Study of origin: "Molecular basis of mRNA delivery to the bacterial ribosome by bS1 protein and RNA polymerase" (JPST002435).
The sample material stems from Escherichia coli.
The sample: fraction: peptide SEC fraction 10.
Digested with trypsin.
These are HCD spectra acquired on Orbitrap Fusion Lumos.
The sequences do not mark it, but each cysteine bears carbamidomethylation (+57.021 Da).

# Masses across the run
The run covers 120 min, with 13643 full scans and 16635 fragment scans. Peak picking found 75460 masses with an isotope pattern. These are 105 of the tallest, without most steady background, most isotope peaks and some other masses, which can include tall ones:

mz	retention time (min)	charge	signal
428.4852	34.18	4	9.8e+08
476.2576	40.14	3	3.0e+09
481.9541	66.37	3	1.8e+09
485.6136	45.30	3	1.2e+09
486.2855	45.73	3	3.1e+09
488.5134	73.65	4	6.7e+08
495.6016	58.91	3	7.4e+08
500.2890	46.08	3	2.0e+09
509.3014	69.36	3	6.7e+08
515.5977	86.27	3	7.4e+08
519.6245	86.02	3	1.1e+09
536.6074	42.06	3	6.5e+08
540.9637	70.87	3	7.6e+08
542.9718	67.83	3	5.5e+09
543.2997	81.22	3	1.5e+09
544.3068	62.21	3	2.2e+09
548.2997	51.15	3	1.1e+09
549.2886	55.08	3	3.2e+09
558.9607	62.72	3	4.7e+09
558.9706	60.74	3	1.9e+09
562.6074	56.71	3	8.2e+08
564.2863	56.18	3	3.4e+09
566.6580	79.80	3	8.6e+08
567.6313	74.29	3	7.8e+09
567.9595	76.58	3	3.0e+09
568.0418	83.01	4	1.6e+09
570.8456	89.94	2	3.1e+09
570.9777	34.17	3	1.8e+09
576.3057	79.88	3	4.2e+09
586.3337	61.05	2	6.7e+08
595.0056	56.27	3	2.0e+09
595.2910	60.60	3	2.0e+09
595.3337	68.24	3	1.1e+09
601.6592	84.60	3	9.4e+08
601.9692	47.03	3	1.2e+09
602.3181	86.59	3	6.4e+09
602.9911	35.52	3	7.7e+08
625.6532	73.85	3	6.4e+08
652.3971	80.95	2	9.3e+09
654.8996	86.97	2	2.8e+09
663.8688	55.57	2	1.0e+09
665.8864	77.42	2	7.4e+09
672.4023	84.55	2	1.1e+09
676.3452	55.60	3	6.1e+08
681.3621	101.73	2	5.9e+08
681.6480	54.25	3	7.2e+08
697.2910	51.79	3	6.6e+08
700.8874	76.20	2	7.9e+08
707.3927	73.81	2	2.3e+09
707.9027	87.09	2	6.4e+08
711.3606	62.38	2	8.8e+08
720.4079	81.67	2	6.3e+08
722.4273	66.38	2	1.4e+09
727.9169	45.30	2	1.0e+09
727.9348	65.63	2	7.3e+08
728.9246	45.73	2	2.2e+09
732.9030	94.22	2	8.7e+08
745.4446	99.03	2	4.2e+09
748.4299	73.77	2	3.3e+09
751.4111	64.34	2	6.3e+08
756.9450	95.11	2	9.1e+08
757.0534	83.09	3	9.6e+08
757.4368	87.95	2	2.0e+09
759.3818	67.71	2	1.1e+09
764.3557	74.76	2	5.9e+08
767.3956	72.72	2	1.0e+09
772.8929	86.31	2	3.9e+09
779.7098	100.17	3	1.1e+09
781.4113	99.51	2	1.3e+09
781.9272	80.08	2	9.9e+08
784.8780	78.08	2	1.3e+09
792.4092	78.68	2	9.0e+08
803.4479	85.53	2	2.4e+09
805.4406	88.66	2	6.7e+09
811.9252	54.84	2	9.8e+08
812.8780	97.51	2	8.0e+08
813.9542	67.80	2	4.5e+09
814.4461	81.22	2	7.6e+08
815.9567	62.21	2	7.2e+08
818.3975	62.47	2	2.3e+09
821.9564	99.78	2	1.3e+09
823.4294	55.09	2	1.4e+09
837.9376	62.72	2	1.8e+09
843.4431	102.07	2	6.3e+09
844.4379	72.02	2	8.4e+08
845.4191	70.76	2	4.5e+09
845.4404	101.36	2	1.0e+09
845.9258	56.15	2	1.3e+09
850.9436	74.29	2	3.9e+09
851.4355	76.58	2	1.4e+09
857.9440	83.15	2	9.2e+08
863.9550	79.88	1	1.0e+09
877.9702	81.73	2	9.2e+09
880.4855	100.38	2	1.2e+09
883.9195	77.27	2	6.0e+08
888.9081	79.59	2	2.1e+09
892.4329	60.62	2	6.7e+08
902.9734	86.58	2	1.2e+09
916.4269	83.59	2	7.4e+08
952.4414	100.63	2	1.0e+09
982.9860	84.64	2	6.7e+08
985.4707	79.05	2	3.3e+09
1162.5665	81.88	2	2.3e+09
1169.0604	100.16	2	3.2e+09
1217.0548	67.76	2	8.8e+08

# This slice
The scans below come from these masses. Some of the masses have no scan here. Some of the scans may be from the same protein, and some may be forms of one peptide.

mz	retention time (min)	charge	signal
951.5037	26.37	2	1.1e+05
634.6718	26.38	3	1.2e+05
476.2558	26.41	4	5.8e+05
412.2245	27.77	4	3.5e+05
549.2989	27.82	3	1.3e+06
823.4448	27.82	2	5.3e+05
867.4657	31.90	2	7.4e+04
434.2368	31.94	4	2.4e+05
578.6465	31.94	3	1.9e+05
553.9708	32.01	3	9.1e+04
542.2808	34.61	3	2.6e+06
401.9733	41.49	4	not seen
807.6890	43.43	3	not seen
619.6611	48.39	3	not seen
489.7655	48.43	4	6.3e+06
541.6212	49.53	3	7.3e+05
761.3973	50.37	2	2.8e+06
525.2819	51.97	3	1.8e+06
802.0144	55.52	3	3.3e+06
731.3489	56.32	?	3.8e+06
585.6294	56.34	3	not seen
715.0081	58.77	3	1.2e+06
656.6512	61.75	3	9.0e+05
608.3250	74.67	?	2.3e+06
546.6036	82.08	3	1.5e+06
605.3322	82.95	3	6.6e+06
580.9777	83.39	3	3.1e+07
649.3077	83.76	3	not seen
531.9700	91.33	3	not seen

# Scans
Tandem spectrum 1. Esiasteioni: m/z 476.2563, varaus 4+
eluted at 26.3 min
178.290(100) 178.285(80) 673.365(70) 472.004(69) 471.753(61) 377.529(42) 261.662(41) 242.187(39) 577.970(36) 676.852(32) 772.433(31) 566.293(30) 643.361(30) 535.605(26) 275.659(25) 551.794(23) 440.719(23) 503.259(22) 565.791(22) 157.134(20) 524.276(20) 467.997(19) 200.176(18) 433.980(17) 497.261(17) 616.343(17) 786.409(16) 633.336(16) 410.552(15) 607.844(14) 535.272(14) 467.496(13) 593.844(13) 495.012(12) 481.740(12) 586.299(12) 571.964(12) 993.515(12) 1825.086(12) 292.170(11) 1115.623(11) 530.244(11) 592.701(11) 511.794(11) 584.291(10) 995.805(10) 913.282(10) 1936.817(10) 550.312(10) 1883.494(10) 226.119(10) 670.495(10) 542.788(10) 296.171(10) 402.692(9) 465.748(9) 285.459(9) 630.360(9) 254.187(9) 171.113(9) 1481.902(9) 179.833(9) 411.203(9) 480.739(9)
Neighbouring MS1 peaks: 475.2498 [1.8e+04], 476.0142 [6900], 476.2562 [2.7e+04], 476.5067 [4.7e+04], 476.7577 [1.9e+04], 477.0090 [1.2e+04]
Explained peaks: 503.259 = y5, 616.343 = y6 +L, 673.365 = y7 +G, 772.433 = y8 +V, 511.794 = y10^2 +IH, 633.336 = y13^2 +GGE, 676.852 = y14^2 +S, 535.272 = y17^3 +GGH, 577.970 = y18^3 +K, 171.113 = b2 +GL, 550.312 = b6, 275.659 = b6^2, 440.719 = b10^2, 993.515 = b11 +I, 497.261 = b11^2, 565.791 = b12^2 +H, 377.529 = b12^3, 410.552 = b13^3 +V, 524.276 = b17^3, 471.753 = precursor-H2O^4, 472.004 = precursor-NH3^4, 242.187 = internal LK, 566.293 = b12^2 iso1
Peptide call: GLKGGHSGGEIHVGLGNANK
Est. probability: 99%
From: Cytosol non-specific dipeptidase (pepD, P15288)

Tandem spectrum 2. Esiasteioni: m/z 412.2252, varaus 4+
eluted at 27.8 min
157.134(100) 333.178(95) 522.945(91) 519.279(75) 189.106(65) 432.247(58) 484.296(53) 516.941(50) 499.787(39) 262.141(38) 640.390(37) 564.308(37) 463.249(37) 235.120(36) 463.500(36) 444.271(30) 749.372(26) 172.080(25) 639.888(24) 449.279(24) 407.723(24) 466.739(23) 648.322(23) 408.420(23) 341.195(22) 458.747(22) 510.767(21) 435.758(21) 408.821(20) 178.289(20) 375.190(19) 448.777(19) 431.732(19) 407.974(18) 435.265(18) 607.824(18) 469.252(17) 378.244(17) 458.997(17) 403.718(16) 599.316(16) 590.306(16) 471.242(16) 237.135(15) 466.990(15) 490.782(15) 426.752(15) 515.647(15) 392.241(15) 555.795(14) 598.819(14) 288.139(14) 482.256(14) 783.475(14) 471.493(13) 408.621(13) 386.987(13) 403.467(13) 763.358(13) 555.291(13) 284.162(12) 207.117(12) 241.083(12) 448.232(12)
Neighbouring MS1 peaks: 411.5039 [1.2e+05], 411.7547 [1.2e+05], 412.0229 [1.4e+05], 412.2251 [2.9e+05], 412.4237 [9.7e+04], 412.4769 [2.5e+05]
Explained peaks: 262.141 = y2 +DK, 333.178 = y3 +A, 432.247 = y4 +V, 519.279 = y5 +S, 648.322 = y6 +E, 783.475 = b7, 392.241 = b7^2, 435.758 = b8^2 +S, 499.787 = b9^2 +Q, 564.308 = b10^2 +E, 607.824 = b11^2 +S, 426.752 = b8-H2O^2, 490.782 = b9-H2O^2, 555.795 = b10-NH3^2, 598.819 = b11-H2O^2, 599.316 = b11-NH3^2, 407.723 = precursor-H2O^4, 407.974 = precursor-H2O^4 iso1
Peptide call: KKNELGLSQESVADK
Est. probability: 99%
From: Phage repressor protein CI (ECs_0274, Q8X7M5)

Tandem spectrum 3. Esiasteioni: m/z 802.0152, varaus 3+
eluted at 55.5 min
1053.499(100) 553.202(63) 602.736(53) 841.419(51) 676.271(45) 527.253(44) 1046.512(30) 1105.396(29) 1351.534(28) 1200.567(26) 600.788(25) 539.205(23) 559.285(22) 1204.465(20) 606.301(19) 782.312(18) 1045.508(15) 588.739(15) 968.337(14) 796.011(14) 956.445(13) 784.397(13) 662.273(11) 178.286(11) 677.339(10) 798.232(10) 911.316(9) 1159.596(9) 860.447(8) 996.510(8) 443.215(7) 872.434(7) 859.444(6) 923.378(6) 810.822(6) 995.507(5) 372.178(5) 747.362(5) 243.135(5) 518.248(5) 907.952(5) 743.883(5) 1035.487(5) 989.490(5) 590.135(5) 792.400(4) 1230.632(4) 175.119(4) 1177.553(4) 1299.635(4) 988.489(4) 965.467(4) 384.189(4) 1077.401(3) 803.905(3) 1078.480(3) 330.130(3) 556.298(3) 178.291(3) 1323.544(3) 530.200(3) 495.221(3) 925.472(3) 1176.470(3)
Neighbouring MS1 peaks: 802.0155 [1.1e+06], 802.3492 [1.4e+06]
Explained peaks: 175.119 = y1 +R, 559.285 = y5, 784.397 = y7 +PQ, 841.419 = y8 +G, 956.445 = y9 +D, 1053.499 = y10 +P, 527.253 = y10^2, 1200.567 = y11 +F, 600.788 = y11^2, 1299.635 = y12 +V, 747.362 = y14^2 +GH, 803.905 = y15^2 +L, 872.434 = y16^2 +H, 907.952 = y17^2 +A, 965.467 = y18^2 +D, 590.135 = b5, 798.232 = b7 +AH, 911.316 = b8 +L, 968.337 = b9 +G, 1105.396 = b10 +H, 553.202 = b10^2, 1204.465 = b11 +V, 602.736 = b11^2, 1351.534 = b12 +F, 676.271 = b12^2, 782.312 = b14^2 +PD, 810.822 = b15^2 +G, 923.378 = b17^2 +PQ, 384.189 = y7-NH3^2, 1035.487 = y10-H2O, 518.248 = y10-H2O^2, 1077.401 = a10, 1176.470 = a11, 1323.544 = a12, 796.011 = precursor-H2O^3, 495.221 = internal PDGPQ
Peptide call: CGN[Ammonia-loss]CDAHLGHVFPDGPQPTGER
Est. probability: 75%
From: Peptide methionine sulfoxide reductase MsrB (msrB, P0A748), if the peptide is right

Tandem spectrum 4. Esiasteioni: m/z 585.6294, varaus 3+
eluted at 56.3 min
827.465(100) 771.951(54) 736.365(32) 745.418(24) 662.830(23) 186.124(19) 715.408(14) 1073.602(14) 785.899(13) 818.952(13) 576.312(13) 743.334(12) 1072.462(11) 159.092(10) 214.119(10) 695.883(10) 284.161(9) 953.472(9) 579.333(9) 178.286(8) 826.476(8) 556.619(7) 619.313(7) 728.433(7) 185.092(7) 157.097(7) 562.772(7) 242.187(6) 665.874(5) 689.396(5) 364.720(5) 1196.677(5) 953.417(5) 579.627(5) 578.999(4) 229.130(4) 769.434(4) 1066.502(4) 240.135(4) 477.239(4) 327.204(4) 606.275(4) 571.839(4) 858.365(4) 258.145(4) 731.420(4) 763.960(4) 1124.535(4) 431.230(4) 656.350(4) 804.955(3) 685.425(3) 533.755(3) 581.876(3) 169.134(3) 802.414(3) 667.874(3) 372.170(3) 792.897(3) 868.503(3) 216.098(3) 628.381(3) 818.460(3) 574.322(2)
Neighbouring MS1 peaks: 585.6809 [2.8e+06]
Explained peaks: 606.275 = y5, 743.334 = y6 +H, 372.170 = y6^2, 953.472 = y8 +PI, 477.239 = y8^2, 1124.535 = y10 +GN, 562.772 = y10^2, 619.313 = y11^2 +L, 662.830 = y12^2 +S, 736.365 = y13^2 +F, 785.899 = y14^2 +V, 556.619 = y15^3 +P, 185.092 = b2 +SP, 284.161 = b3 +V, 431.230 = b4 +F, 802.414 = b8, 258.145 = y2-NH3, 157.097 = a2, 579.627 = precursor-H2O^3
Peptide call: SPVFSLGNPIHDSEQK
Est. probability: 99%
From: Protein AroM (aroM, P0AE28)

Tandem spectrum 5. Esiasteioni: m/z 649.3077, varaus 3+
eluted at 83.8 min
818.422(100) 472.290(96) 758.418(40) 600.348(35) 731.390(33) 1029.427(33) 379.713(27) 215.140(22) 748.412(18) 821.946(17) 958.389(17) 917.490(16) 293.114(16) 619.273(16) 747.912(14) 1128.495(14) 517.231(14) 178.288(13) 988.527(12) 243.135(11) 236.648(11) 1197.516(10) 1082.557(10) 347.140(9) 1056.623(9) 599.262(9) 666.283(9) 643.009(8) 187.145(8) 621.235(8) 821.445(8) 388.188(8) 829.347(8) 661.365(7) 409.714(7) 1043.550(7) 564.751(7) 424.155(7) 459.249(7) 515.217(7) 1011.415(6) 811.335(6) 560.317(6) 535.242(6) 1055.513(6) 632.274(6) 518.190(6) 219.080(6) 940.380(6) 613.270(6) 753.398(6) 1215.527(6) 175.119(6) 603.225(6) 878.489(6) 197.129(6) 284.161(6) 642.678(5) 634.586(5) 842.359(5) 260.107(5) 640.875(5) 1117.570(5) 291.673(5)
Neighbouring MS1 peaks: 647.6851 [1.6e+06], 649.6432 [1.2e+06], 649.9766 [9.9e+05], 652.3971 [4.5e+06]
Explained peaks: 175.119 = y1 +R, 472.290 = y4 +PSL, 236.648 = y4^2, 600.348 = y5 +Q, 731.390 = y6 +M, 818.422 = y7 +S, 409.714 = y7^2, 917.490 = y8 +V, 459.249 = y8^2, 988.527 = y9 +A, 1117.570 = y10 +E, 243.135 = b2 +EI, 535.242 = b4 +YE, 666.283 = b5 +M, 829.347 = b6 +Y, 958.389 = b7 +E, 1029.427 = b8 +A, 1128.495 = b9 +V, 1215.527 = b10 +S, 291.673 = y5-H2O^2, 388.188 = b3-H2O, 517.231 = b4-H2O, 811.335 = b6-H2O, 940.380 = b7-H2O, 1011.415 = b8-H2O, 1197.516 = b10-H2O, 215.140 = a2, 219.080 = internal SM, 260.107 = internal MQ, 293.114 = internal YE, 347.140 = internal SMQ, 424.155 = internal YEM
Peptide call: EIYEMYEAVSMQPSLR
Est. probability: 99%
From: Phage repressor protein CI (ECs_0274, Q8X7M5)

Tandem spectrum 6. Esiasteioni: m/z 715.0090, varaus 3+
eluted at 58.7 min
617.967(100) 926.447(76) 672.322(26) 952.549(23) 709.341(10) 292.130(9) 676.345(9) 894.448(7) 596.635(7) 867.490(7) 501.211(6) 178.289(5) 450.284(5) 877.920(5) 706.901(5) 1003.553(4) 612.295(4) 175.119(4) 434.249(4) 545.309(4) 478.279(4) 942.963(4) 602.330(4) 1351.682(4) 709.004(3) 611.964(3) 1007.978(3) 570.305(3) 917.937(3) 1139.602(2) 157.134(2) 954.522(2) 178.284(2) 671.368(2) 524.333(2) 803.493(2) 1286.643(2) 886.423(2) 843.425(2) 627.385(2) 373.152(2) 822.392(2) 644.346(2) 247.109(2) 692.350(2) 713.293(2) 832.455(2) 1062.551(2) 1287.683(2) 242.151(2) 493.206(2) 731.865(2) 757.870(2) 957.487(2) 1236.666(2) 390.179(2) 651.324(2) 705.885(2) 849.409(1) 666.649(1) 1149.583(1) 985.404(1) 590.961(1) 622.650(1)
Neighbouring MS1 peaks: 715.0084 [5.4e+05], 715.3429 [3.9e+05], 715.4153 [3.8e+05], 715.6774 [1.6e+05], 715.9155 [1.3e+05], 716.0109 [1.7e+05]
Explained peaks: 175.119 = y1 +R, 524.333 = y4 +HLV, 671.368 = y5 +M[Oxidation], 867.490 = y7 +PV, 434.249 = y7^2, 954.522 = y8 +S, 1139.602 = y10 +AN, 570.305 = y10^2, 1351.682 = y12 +PD, 676.345 = y12^2, 849.409 = y14^2 +W[Dioxidation]Q, 877.920 = y15^2 +G, 926.447 = y16^2 +P, 617.967 = y16^3, 1007.978 = y17^2 +Y, 672.322 = y17^3, 292.130 = b3 +GAY, 803.493 = y7-CH4SO, 1287.683 = y12-CH4SO, 644.346 = y12-CH4SO^2, 731.865 = y13-NH3^2, 894.448 = y16-CH4SO^2, 917.937 = y16-NH3^2, 709.004 = precursor-H2O^3, 373.152 = internal PGW[Dioxidation], 501.211 = internal PGW[Dioxidation]Q, 713.293 = internal PGW[Dioxidation]QPD
Peptide call: GAYPGW[Dioxidation]QPDANSPVM[Oxidation]HLVR
Est. probability: 85%
From: Cytosol non-specific dipeptidase (pepD, P15288)

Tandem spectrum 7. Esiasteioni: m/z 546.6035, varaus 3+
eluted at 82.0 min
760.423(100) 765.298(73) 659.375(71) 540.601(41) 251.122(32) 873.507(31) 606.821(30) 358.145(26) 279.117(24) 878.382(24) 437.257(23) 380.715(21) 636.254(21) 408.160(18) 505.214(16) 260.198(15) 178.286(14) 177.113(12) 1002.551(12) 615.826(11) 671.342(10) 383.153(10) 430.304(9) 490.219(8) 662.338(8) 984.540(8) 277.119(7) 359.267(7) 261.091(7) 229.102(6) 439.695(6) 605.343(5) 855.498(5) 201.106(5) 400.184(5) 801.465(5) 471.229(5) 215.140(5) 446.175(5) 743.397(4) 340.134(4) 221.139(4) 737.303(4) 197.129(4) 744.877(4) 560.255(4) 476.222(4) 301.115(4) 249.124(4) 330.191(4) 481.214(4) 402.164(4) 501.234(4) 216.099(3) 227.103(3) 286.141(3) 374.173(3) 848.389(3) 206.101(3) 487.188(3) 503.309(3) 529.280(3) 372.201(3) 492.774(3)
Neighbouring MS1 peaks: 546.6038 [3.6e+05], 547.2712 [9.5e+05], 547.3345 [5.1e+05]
Explained peaks: 260.198 = y2 +IK, 359.267 = y3 +V, 430.304 = y4 +A, 659.375 = y6 +ND, 330.191 = y6^2, 760.423 = y7 +T, 380.715 = y7^2, 873.507 = y8 +L, 437.257 = y8^2, 1002.551 = y9 +E, 615.826 = y11^2 +PM, 279.117 = b2 +MF, 408.160 = b3 +E, 505.214 = b4 +P, 636.254 = b5 +M, 765.298 = b6 +E, 878.382 = b7 +L, 743.397 = y7-NH3, 372.201 = y7-NH3^2, 855.498 = y8-H2O, 984.540 = y9-H2O, 492.774 = y9-H2O^2, 606.821 = y11-H2O^2, 671.342 = y12-H2O^2, 744.877 = y13-H2O^2, 251.122 = a2, 737.303 = a6, 540.601 = precursor-H2O^3, 197.129 = internal LT-H2O, 201.106 = internal PM-CO, 215.140 = internal LT, 216.099 = internal TN, 227.103 = internal EP, 229.102 = internal PM, 249.124 = internal FE-CO, 261.091 = internal ME, 277.119 = internal FE, 286.141 = internal DAV, 301.115 = internal NDA, 340.134 = internal EPM-H2O, 358.145 = internal EPM, 374.173 = internal FEP, 400.184 = internal NDAV, 402.164 = internal TNDA, 471.229 = internal PMEL, 487.188 = internal EPME
Peptide call: MFEPMELTNDAVIK
Est. probability: 99%
From: Cell division protein FtsZ (ftsZ, P0A9A8)

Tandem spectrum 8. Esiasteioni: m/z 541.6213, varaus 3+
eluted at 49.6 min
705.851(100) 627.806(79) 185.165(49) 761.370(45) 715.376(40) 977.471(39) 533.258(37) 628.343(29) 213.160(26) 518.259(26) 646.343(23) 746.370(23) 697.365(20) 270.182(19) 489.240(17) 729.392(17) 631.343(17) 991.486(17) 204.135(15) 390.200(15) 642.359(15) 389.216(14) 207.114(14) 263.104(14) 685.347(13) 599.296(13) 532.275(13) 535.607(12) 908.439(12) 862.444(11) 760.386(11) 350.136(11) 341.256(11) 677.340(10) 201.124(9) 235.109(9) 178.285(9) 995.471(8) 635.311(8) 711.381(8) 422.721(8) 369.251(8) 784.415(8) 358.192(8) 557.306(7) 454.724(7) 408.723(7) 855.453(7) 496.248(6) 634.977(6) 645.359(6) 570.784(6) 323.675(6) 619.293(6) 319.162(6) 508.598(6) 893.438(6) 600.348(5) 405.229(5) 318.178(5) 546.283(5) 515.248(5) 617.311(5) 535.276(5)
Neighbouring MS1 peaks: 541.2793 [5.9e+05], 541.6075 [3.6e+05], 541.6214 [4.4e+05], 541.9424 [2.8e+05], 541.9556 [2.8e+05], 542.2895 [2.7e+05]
Explained peaks: 405.229 = y3 +MVR, 685.347 = y5 +E[Methyl]H, 784.415 = y6 +V, 855.453 = y7 +A, 570.784 = y11^2, 599.296 = y12^2 +G, 627.806 = y13^2 +G, 677.340 = y14^2 +V, 705.851 = y15^2 +G, 508.598 = y16^3 +I, 213.160 = b2 +VI, 270.182 = b3 +G, 369.251 = b4 +V, 619.293 = y13-NH3^2, 185.165 = a2, 341.256 = a4
Peptide call: VIGVGGGGGNAVE[Methyl]HMVR
Est. probability: 85%
From: Cell division protein FtsZ (ftsZ, P0A9A8)

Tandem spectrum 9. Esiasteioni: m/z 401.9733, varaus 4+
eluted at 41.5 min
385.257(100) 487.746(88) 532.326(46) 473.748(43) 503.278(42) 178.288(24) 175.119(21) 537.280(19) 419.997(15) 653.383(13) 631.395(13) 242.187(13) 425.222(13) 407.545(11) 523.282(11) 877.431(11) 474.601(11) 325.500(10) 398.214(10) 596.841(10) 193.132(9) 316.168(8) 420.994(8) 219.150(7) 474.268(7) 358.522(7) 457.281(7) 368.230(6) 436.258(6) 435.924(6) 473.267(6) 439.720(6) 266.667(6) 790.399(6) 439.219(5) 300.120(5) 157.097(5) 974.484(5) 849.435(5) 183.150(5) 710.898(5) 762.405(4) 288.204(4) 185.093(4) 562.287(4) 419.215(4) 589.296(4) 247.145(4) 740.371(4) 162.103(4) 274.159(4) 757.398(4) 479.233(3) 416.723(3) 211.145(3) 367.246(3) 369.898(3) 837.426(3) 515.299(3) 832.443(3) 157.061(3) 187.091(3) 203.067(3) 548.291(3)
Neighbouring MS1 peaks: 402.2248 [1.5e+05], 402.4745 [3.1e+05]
Explained peaks: 175.119 = y1 +R, 288.204 = y2 +L, 385.257 = y3 +P, 193.132 = y3^2, 532.326 = y4 +F, 266.667 = y4^2, 631.395 = y5 +V, 596.841 = y10^2, 653.383 = y11^2 +L, 435.924 = y11^3, 710.898 = y12^2 +D, 474.268 = y12^3, 503.278 = y13^3 +S, 185.093 = b2 +PS, 300.120 = b3 +D, 837.426 = b8, 419.215 = b8^2, 974.484 = b9 +H, 487.746 = b9^2, 325.500 = b9^3, 537.280 = b10^2 +V, 358.522 = b10^3, 407.545 = b11^3 +F, 367.246 = y3-H2O, 368.230 = y3-NH3, 515.299 = y4-NH3, 479.233 = b9-NH3^2, 157.097 = a2, 183.150 = internal PL-CO, 203.067 = internal SD, 211.145 = internal PL, 219.150 = internal VF-CO, 247.145 = internal VF, 457.281 = internal VFPL, 436.258 = y11^3 iso1, 474.601 = y12^3 iso1
Peptide call: PSDLNRPGHVFPLR
Est. probability: 99%
From: 3,4-dihydroxy-2-butanone 4-phosphate synthase (ribB, P0A7J1)

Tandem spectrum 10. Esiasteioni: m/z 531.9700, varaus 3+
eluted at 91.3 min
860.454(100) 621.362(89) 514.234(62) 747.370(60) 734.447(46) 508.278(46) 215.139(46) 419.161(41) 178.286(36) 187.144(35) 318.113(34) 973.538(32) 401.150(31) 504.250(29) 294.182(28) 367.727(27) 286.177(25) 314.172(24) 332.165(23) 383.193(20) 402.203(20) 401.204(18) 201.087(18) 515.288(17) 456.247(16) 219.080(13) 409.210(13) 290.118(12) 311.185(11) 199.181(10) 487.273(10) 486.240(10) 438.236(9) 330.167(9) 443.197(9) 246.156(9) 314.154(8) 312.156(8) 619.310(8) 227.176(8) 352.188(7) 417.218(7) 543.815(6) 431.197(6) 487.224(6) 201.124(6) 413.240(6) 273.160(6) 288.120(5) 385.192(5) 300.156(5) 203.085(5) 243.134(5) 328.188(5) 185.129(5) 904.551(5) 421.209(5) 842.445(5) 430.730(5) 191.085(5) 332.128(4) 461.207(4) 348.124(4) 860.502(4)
Explained peaks: 294.182 = y2 +FK, 409.210 = y3 +D, 508.278 = y4 +V, 621.362 = y5 +L, 311.185 = y5^2, 734.447 = y6 +I, 367.727 = y6^2, 904.551 = y8 +GL, 619.310 = b5, 747.370 = b7 +AG, 860.454 = b8 +L, 430.730 = b8^2, 973.538 = b9 +I, 487.273 = b9^2, 543.815 = b10^2 +L, 842.445 = b8-H2O, 199.181 = internal LI-CO, 227.176 = internal LI, 328.188 = internal LVD
Peptide call: KLFDDAGLILVDFK
Est. probability: 99%
From: Phosphoribosylaminoimidazole-succinocarboxamide synthase (purC, P0A7D9)

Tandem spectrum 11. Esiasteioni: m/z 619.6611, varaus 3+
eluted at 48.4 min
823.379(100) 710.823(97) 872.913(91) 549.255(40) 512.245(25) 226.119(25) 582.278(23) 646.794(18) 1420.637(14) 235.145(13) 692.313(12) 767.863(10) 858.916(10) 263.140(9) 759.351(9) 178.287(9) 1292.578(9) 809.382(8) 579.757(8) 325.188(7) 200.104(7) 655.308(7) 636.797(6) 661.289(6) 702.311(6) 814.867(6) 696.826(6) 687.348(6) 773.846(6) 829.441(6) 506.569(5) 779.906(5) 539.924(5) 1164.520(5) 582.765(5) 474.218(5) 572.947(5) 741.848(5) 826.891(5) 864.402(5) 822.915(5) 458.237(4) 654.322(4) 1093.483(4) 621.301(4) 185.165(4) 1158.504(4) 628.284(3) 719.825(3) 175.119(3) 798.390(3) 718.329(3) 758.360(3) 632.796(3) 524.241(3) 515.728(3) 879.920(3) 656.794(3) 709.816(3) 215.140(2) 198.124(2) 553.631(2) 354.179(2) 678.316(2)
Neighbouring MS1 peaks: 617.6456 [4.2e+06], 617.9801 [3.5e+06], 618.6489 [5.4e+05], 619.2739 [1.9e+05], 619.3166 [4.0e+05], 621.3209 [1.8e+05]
Explained peaks: 175.119 = y1 +R, 458.237 = y4 +PAD, 621.301 = y5 +Y, 758.360 = y6 +H, 582.278 = y9^2 +ELY, 687.348 = y11^2 +PL, 779.906 = y13^2 +GK, 829.441 = y14^2 +V, 200.104 = b2 +AQ
Peptide call: AQVGKPLELYHYPADR
Est. probability: 85%
From: Maltose/maltodextrin import ATP-binding protein MalK (malK, P68188)

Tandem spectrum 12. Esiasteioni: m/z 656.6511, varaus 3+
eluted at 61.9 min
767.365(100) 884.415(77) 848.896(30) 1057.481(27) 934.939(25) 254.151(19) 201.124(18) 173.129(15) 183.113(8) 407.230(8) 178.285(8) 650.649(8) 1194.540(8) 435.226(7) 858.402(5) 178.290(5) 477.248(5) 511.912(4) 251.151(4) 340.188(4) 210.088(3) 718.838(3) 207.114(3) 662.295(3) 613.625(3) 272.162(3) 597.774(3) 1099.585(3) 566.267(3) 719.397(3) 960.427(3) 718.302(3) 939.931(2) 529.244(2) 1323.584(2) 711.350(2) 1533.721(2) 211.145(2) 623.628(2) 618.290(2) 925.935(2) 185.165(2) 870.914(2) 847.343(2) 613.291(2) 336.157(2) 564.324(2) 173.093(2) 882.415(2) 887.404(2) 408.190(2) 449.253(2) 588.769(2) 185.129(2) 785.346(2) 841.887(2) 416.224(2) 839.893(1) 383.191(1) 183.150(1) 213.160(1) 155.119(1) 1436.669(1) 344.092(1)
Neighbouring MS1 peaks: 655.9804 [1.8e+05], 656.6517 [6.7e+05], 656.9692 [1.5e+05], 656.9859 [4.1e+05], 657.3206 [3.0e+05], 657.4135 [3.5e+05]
Explained peaks: 718.302 = y5, 847.343 = y6 +E, 960.427 = y7 +L, 1057.481 = y8 +P, 529.244 = y8^2, 1194.540 = y9 +H, 597.774 = y9^2, 1323.584 = y10 +E, 662.295 = y10^2, 1436.669 = y11 +L, 718.838 = y11^2, 1533.721 = y12 +P, 767.365 = y12^2, 848.896 = y13^2 +Y, 566.267 = y13^3, 884.415 = y14^2 +A, 934.939 = y15^2 +T, 623.628 = y15^3, 201.124 = b2 +VT, 272.162 = b3 +A, 435.226 = b4 +Y, 588.769 = y9-H2O^2, 839.893 = y13-H2O^2, 925.935 = y15-H2O^2, 183.113 = b2-H2O, 254.151 = b3-H2O, 173.129 = a2, 407.230 = a4, 650.649 = precursor-H2O^3, 173.093 = internal TA, 183.150 = internal PL-CO, 211.145 = internal PL, 336.157 = internal TAY, 340.188 = internal PLE, 477.248 = internal PLEH
Peptide call: VTAYPLEHPLECYGYR
Est. probability: 99%
From: Ribonuclease BN (rbn, P0A8V0)

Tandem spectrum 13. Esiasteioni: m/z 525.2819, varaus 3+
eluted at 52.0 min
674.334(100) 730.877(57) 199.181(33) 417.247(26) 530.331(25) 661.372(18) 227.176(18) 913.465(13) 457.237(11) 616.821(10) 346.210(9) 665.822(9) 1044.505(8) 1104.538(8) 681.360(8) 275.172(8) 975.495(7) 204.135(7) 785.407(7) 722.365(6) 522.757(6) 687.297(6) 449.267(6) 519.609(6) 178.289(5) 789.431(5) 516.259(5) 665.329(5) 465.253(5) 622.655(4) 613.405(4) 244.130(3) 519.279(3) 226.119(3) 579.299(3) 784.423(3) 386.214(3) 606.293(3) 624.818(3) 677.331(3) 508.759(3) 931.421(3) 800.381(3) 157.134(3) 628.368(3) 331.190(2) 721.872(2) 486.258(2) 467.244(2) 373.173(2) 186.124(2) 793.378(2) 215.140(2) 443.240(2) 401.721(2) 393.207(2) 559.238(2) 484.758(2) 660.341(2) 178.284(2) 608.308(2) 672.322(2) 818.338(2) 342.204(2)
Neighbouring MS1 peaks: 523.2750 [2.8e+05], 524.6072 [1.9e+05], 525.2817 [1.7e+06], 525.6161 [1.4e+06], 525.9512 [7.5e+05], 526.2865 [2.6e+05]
Explained peaks: 204.135 = y2 +GK, 275.172 = y3 +A, 346.210 = y4 +A, 417.247 = y5 +A, 530.331 = y6 +L, 661.372 = y7 +M, 331.190 = y7^2, 789.431 = y8 +Q, 975.495 = y10 +GE, 1104.538 = y11 +E, 616.821 = y12^2 +K, 674.334 = y13^2 +D, 730.877 = y14^2 +L, 227.176 = b2 +IL, 342.204 = b3 +D, 785.407 = b7, 393.207 = b7^2, 913.465 = b8 +Q, 457.237 = b8^2, 1044.505 = b9 +M, 522.757 = b9^2, 579.299 = b10^2 +L, 186.124 = y2-H2O, 608.308 = y12-NH3^2, 665.329 = y13-H2O^2, 665.822 = y13-NH3^2, 721.872 = y14-H2O^2, 722.365 = y14-NH3^2, 199.181 = a2, 519.279 = precursor-H2O^3, 519.609 = precursor-NH3^3, 244.130 = internal DK, 373.173 = internal DKE, 486.258 = internal LDKE
Peptide call: ILDKEGEQMLAAAGK
Est. probability: 99%
From: Ribosomal RNA large subunit methyltransferase H (rlmH, P0A8J0)

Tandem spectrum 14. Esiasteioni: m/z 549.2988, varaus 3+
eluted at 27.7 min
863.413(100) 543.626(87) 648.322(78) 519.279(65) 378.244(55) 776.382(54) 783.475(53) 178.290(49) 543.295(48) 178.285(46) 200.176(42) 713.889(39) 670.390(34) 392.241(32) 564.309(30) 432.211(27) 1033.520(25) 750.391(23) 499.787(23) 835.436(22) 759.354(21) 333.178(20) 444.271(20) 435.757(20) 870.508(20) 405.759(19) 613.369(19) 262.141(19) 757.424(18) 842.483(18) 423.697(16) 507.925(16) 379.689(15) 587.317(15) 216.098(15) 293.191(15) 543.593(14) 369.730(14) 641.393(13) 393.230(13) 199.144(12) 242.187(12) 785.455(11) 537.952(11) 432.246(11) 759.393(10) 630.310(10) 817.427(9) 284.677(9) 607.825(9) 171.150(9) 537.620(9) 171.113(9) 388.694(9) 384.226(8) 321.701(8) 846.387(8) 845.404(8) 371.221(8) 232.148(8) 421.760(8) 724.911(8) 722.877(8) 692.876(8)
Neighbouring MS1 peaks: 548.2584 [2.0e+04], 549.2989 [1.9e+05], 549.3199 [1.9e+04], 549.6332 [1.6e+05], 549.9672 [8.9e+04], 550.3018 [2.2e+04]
The same neutral mass as scan 2, in a different charge state and at about the same time. Recurring here: scan 2's b9^2, b10^2, b11^2, y2, y3, y4, y5 and y6.
Explained peaks: 262.141 = y2 +DK, 333.178 = y3 +A, 432.246 = y4 +V, 519.279 = y5 +S, 648.322 = y6 +E, 776.382 = y7 +Q, 388.694 = y7^2, 863.413 = y8 +S, 432.211 = y8^2, 1033.520 = y10 +GL, 759.393 = y14^2, 613.369 = b5, 670.390 = b6 +G, 783.475 = b7 +L, 392.241 = b7^2, 870.508 = b8 +S, 435.757 = b8^2, 499.787 = b9^2 +Q, 564.309 = b10^2 +E, 607.825 = b11^2 +S, 692.876 = b13^2 +VA, 750.391 = b14^2 +D, 630.310 = y6-H2O, 759.354 = y7-NH3, 379.689 = y7-H2O^2, 845.404 = y8-H2O, 846.387 = y8-NH3, 423.697 = y8-NH3^2, 543.295 = precursor-H2O^3, 543.626 = precursor-NH3^3, 171.113 = internal LG, 216.098 = internal SQ
Peptide call: KKNELGLSQESVADK
Est. probability: 99%
From: Phage repressor protein CI (ECs_0274, Q8X7M5)

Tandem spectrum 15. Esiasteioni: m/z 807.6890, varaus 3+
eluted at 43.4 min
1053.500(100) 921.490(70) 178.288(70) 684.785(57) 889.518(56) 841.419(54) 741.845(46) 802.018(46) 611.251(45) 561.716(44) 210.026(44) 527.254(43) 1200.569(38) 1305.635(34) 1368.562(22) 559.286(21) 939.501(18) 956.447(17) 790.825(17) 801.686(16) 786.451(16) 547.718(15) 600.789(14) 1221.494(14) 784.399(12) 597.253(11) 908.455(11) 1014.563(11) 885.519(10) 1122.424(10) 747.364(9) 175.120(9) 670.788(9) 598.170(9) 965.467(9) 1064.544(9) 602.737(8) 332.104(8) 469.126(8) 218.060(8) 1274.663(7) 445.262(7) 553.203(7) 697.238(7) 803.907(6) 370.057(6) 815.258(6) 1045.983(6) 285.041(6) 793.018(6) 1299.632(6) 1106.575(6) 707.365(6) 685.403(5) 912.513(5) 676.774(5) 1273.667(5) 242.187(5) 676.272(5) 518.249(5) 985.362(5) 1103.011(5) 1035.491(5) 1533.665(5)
Explained peaks: 175.120 = y1 +R, 559.286 = y5, 784.399 = y7 +PQ, 841.419 = y8 +G, 956.447 = y9 +D, 1053.500 = y10 +P, 527.254 = y10^2, 1200.569 = y11 +F, 600.789 = y11^2, 1299.632 = y12 +V, 747.364 = y14^2 +GH, 803.907 = y15^2 +L, 965.467 = y18^2 +DAH, 218.060 = b2 +CG, 332.104 = b3 +N, 815.258 = b7, 985.362 = b9 +LG, 1122.424 = b10 +H, 561.716 = b10^2, 1221.494 = b11 +V, 611.251 = b11^2, 1368.562 = b12 +F, 684.785 = b12^2, 790.825 = b14^2 +PD, 1035.491 = y10-H2O, 518.249 = y10-H2O^2, 553.203 = b10-NH3^2, 602.737 = b11-NH3^2, 676.272 = b12-NH3^2, 801.686 = precursor-H2O^3, 802.018 = precursor-NH3^3, 676.774 = b12-NH3^2 iso1
Peptide call: CGNCDAHLGHVFPDGPQPTGER
Est. probability: 99%
From: Peptide methionine sulfoxide reductase MsrB (msrB, P0A748)

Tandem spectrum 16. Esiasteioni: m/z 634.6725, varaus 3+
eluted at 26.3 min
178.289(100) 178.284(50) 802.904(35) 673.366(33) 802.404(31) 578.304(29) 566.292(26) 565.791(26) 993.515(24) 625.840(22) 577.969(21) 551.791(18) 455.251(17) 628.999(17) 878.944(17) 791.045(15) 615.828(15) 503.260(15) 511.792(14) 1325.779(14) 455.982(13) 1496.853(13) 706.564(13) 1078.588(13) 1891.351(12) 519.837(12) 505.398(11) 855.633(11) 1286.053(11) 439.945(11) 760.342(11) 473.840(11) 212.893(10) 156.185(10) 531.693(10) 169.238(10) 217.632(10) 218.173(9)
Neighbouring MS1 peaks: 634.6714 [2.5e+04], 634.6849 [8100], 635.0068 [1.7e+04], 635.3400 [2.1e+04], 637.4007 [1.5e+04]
Same neutral mass as scan 1, in a different charge state and at about the same time. The peaks in common include scan 1's b11, b12^2, y5, y7, y10^2 and y18^3.
Explained peaks: 503.260 = y5, 673.366 = y7 +GL, 455.251 = y9^2 +HV, 511.792 = y10^2 +I, 802.404 = y17^2, 577.969 = y18^3 +K, 993.515 = b11, 565.791 = b12^2 +H, 628.999 = precursor-NH3^3, 566.292 = b12^2 iso1, 578.304 = y18^3 iso1, 802.904 = y17^2 iso1
Peptide call: GLKGGHSGGEIHVGLGNANK
Est. probability: 90%
From: Cytosol non-specific dipeptidase (pepD, P15288)

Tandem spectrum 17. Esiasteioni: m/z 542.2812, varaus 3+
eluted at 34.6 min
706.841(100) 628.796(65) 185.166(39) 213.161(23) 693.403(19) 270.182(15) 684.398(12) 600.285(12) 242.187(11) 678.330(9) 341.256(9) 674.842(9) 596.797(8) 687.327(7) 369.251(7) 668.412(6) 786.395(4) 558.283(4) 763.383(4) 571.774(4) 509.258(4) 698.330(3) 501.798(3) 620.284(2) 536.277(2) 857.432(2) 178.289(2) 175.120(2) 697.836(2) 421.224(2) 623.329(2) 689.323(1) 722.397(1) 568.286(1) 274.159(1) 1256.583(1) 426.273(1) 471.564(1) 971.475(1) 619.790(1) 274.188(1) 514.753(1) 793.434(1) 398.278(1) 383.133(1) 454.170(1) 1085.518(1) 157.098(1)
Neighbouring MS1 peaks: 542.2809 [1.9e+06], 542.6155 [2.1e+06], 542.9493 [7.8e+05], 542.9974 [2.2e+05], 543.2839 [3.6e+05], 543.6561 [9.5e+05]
Compared with scan 8, the neutral mass is about 1.98 Da heavier. Recurring here: that scan's b2, b3 and b4. Moved by the same mass, divided by the ion's charge: that scan's y5 to 687.327, y6 to 786.395, y7 to 857.432, y11^2 to 571.774, y12^2 to 600.285.
Explained peaks: 175.120 = y1 +R, 274.188 = y2 +V, 421.224 = y3 +M[Oxidation], 558.283 = y4 +H, 687.327 = y5 +E, 786.395 = y6 +V, 857.432 = y7 +A, 971.475 = y8 +N, 514.753 = y9^2 +G, 1085.518 = y10 +G, 571.774 = y11^2 +G, 600.285 = y12^2 +G, 1256.583 = y13 +G, 628.796 = y13^2, 678.330 = y14^2 +V, 706.841 = y15^2 +G, 471.564 = y15^3, 763.383 = y16^2 +I, 509.258 = y16^3, 213.161 = b2 +VI, 270.182 = b3 +G, 369.251 = b4 +V, 426.273 = b5 +G, 623.329 = y5-CH4SO, 722.397 = y6-CH4SO, 793.434 = y7-CH4SO, 568.286 = y12-CH4SO^2, 596.797 = y13-CH4SO^2, 619.790 = y13-H2O^2, 620.284 = y13-NH3^2, 674.842 = y15-CH4SO^2, 697.836 = y15-H2O^2, 698.330 = y15-NH3^2, 185.166 = a2, 242.187 = a3, 341.256 = a4, 398.278 = a5, 536.277 = precursor-H2O^3, 157.098 = internal GV
Peptide call: VIGVGGGGGNAVEHM[Oxidation]VR
Est. probability: 99%
From: Cell division protein FtsZ (ftsZ, P0A9A8)

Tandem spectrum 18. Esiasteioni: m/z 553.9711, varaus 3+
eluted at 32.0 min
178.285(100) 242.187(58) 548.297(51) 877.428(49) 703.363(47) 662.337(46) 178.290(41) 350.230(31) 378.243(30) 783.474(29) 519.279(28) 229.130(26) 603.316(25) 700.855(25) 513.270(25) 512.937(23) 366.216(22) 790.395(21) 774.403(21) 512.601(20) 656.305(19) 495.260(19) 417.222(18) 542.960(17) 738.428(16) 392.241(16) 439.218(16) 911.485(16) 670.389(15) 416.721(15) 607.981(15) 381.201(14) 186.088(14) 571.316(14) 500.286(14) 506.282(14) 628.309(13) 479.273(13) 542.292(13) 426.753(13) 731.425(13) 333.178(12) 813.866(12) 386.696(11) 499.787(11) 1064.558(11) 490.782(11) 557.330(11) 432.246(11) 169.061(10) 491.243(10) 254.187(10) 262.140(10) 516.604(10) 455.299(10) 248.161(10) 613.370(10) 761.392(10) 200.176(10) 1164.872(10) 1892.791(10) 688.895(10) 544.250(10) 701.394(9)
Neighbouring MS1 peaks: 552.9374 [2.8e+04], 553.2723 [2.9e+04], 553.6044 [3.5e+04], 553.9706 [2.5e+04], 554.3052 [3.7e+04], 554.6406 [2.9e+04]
Compared with scan 14, the neutral mass is about 14.02 Da heavier. Shared peaks include that scan's b6, b7, b7^2, b9^2, y2, y3, y4 and y5. Moved by the same mass, divided by the ion's charge: scan 14's b10^2 to 571.316, y6 to 662.337, y7 to 790.395, y8 to 877.428, y8^2 to 439.218.
Explained peaks: 262.140 = y2 +DK, 333.178 = y3 +A, 432.246 = y4 +V, 519.279 = y5 +S, 662.337 = y6 +E[Methyl], 790.395 = y7 +Q, 877.428 = y8 +S, 439.218 = y8^2, 500.286 = b4, 613.370 = b5 +L, 670.389 = b6 +G, 783.474 = b7 +L, 392.241 = b7^2, 499.787 = b9^2 +SQ, 571.316 = b10^2 +E[Methyl], 386.696 = y7-H2O^2, 426.753 = b8-H2O^2, 490.782 = b9-H2O^2, 548.297 = precursor-NH3^3
Peptide call: KKNELGLSQE[Methyl]SVADK
Est. probability: 90%
From: Phage repressor protein CI (ECs_0274, Q8X7M5)

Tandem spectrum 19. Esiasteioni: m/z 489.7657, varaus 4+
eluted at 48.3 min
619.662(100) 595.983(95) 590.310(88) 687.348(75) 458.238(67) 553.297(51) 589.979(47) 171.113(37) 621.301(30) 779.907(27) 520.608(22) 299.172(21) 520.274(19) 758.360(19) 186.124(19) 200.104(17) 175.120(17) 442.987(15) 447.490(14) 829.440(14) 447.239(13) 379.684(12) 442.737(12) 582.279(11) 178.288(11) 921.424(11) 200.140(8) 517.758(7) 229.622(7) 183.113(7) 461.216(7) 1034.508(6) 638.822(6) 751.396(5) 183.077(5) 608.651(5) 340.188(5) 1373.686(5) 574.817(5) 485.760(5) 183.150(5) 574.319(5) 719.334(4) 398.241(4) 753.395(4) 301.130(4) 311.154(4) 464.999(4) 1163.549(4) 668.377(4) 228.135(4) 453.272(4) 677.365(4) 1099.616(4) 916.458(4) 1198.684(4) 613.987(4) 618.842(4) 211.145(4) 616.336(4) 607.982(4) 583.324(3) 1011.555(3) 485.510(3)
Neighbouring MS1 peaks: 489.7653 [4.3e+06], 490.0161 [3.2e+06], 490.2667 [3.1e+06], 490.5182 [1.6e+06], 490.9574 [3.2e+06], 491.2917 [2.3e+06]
Relative to scan 11, this peptide measures about 99.07 Da heavier. Recurring here: scan 11's y1, y4, y5, y6, y9^2, y11^2, y13^2 and y14^2. Moved by the same mass: that scan's b2 to 299.172 (b3 here).
Explained peaks: 175.120 = y1 +R, 458.238 = y4 +PAD, 229.622 = y4^2, 621.301 = y5 +Y, 311.154 = y5^2, 758.360 = y6 +H, 379.684 = y6^2, 921.424 = y7 +Y, 461.216 = y7^2, 1034.508 = y8 +L, 517.758 = y8^2, 1163.549 = y9 +E, 582.279 = y9^2, 638.822 = y10^2 +L, 1373.686 = y11 +P, 687.348 = y11^2, 751.396 = y12^2 +K, 779.907 = y13^2 +G, 520.274 = y13^3, 829.440 = y14^2 +V, 553.297 = y14^3, 595.983 = y15^3 +Q, 447.239 = y15^4, 619.662 = y16^3 +A, 464.999 = y16^4, 171.113 = b2 +VA, 299.172 = b3 +Q, 398.241 = b4 +V, 1198.684 = b11, 668.377 = b12^2 +H, 485.510 = precursor-NH3^4, 183.150 = internal PL-CO, 186.124 = internal GK, 200.104 = internal AQ, 200.140 = internal QV-CO, 211.145 = internal PL, 228.135 = internal QV, 301.130 = internal YH, 340.188 = internal PLE, 453.272 = internal PLEL, 616.336 = internal PLELY, 753.395 = internal PLELYH, 447.490 = y15^4 iso1, 485.760 = precursor-NH3^4 iso1, 520.608 = y13^3 iso1
Peptide call: VAQVGKPLELYHYPADR
Est. probability: 99%
From: Maltose/maltodextrin import ATP-binding protein MalK (malK, P68188)

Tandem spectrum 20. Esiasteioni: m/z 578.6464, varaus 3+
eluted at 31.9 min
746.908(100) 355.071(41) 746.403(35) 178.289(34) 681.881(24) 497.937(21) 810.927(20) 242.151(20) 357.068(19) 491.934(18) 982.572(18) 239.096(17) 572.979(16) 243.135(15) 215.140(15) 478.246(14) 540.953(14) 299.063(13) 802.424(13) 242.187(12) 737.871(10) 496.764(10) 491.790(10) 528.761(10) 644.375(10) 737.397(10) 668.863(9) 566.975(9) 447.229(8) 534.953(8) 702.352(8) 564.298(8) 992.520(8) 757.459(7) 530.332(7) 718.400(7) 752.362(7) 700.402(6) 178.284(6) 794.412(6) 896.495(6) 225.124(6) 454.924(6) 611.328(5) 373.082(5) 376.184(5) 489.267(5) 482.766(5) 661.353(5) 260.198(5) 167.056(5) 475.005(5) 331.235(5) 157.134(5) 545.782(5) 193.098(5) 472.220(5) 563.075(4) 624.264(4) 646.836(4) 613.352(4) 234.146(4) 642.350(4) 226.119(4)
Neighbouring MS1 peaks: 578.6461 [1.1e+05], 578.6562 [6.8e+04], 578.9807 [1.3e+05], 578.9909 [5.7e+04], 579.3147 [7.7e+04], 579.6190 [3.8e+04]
Explained peaks: 260.198 = y2 +LK, 331.235 = y3 +A, 530.332 = y5 +AQ, 644.375 = y6 +N, 757.459 = y7 +L, 982.572 = y10 +PGA, 491.790 = y10^2, 613.352 = y12^2 +DK, 681.881 = y13^2 +H, 454.924 = y13^3, 746.403 = y14^2 +E, 497.937 = y14^3, 810.927 = y15^2 +E, 540.953 = y15^3, 243.135 = b2 +IE, 624.264 = b5 +EHD, 752.362 = b6 +K, 545.782 = b10^2, 702.352 = b13^2 +NAQ, 737.871 = b14^2 +A, 794.412 = b15^2 +L, 242.187 = y2-H2O, 737.397 = y14-H2O^2, 225.124 = b2-H2O, 215.140 = a2, 226.119 = internal PGA, 242.151 = internal GAL, 478.246 = internal HDKP
Peptide call: IEEHDKPGALNAQALK
Est. probability: 99%
From: Ribonuclease BN (rbn, P0A8V0)

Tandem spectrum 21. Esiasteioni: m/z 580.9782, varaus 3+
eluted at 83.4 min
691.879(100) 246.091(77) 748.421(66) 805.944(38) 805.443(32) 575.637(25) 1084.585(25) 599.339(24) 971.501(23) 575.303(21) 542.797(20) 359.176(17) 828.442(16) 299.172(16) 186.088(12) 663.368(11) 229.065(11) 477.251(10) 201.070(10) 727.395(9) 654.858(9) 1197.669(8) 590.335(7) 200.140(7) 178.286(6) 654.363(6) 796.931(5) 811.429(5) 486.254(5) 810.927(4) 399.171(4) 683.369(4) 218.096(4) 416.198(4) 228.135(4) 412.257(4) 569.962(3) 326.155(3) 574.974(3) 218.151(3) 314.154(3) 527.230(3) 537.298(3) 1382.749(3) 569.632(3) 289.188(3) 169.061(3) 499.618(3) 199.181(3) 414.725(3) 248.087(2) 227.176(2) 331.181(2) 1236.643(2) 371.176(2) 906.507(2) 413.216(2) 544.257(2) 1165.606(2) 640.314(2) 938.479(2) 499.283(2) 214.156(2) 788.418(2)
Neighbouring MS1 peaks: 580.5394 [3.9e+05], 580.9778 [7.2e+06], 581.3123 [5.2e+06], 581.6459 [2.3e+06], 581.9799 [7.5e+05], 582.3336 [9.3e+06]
Explained peaks: 906.507 = y8, 477.251 = b4, 574.974 = precursor-H2O^3, 575.303 = precursor-NH3^3, 575.637 = precursor-NH3^3 iso1
Peptide call: HPEIGGMLTFGIPPFK
Est. probability: 30%
Other contenders: LADRTHNMRTLGSLR (10%)
From: Putative oxidoreductase UacF (uacF, Q46820), if the peptide is right

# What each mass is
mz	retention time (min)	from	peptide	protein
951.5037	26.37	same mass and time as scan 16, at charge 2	GLKGGHSGGEIHVGLGNANK	pepD
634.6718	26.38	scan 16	GLKGGHSGGEIHVGLGNANK	pepD
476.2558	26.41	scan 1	GLKGGHSGGEIHVGLGNANK	pepD
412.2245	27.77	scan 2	KKNELGLSQESVADK	Phage repressor protein CI (Q8X7M5)
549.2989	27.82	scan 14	KKNELGLSQESVADK	Phage repressor protein CI (Q8X7M5)
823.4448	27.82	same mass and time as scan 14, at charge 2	KKNELGLSQESVADK	Phage repressor protein CI (Q8X7M5)
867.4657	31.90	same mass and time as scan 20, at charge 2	IEEHDKPGALNAQALK	rbn
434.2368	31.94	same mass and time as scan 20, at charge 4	IEEHDKPGALNAQALK	rbn
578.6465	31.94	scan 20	IEEHDKPGALNAQALK	rbn
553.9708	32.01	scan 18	KKNELGLSQE[Methyl]SVADK	Phage repressor protein CI (Q8X7M5)
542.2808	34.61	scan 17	VIGVGGGGGNAVEHM[Oxidation]VR	ftsZ
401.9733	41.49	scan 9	PSDLNRPGHVFPLR	ribB
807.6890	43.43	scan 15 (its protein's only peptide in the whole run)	CGNCDAHLGHVFPDGPQPTGER	msrB (rests on one peptide)
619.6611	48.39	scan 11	AQVGKPLELYHYPADR	malK
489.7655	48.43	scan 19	VAQVGKPLELYHYPADR	malK
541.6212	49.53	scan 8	VIGVGGGGGNAVE[Methyl]HMVR	ftsZ
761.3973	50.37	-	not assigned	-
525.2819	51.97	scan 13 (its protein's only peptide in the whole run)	ILDKEGEQMLAAAGK	rlmH (rests on one peptide)
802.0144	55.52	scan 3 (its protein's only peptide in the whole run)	CGN[Ammonia-loss]CDAHLGHVFPDGPQPTGER (uncertain)	msrB, if the peptide is right (rests on one peptide)
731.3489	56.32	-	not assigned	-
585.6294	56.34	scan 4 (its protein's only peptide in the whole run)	SPVFSLGNPIHDSEQK	aroM (rests on one peptide)
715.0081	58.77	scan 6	GAYPGW[Dioxidation]QPDANSPVM[Oxidation]HLVR	pepD
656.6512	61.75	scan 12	VTAYPLEHPLECYGYR	rbn
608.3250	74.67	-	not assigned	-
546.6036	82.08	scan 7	MFEPMELTNDAVIK	ftsZ
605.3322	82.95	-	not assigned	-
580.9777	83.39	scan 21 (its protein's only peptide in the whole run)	HPEIGGMLTFGIPPFK (only a guess)	uacF, if the peptide is right (rests on one peptide)
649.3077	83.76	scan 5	EIYEMYEAVSMQPSLR	Phage repressor protein CI (Q8X7M5)
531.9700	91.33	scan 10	KLFDDAGLILVDFK	purC

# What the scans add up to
- Scans 1, 6 and 16: 2 peptides of Cytosol non-specific dipeptidase (pepD, P15288). These scans cover residues 210-229 and 394-412 of its 485 residues.
- Scans 2, 5, 14 and 18: 2 peptides of Phage repressor protein CI (ECs_0274, Q8X7M5). These scans cover residues 26-40 and 84-99 of its 237 residues.
- Scans 7, 8 and 17: 2 peptides of Cell division protein FtsZ (ftsZ, P0A9A8). These scans cover residues 1-31 of its 383 residues.
- Scans 11 and 19: 2 peptides of Maltose/maltodextrin import ATP-binding protein MalK (malK, P68188). These scans cover residues 212-228 of its 371 residues.
- Scans 12 and 20: 2 peptides of Ribonuclease BN (rbn, P0A8V0). These scans cover residues 134-165 of its 305 residues.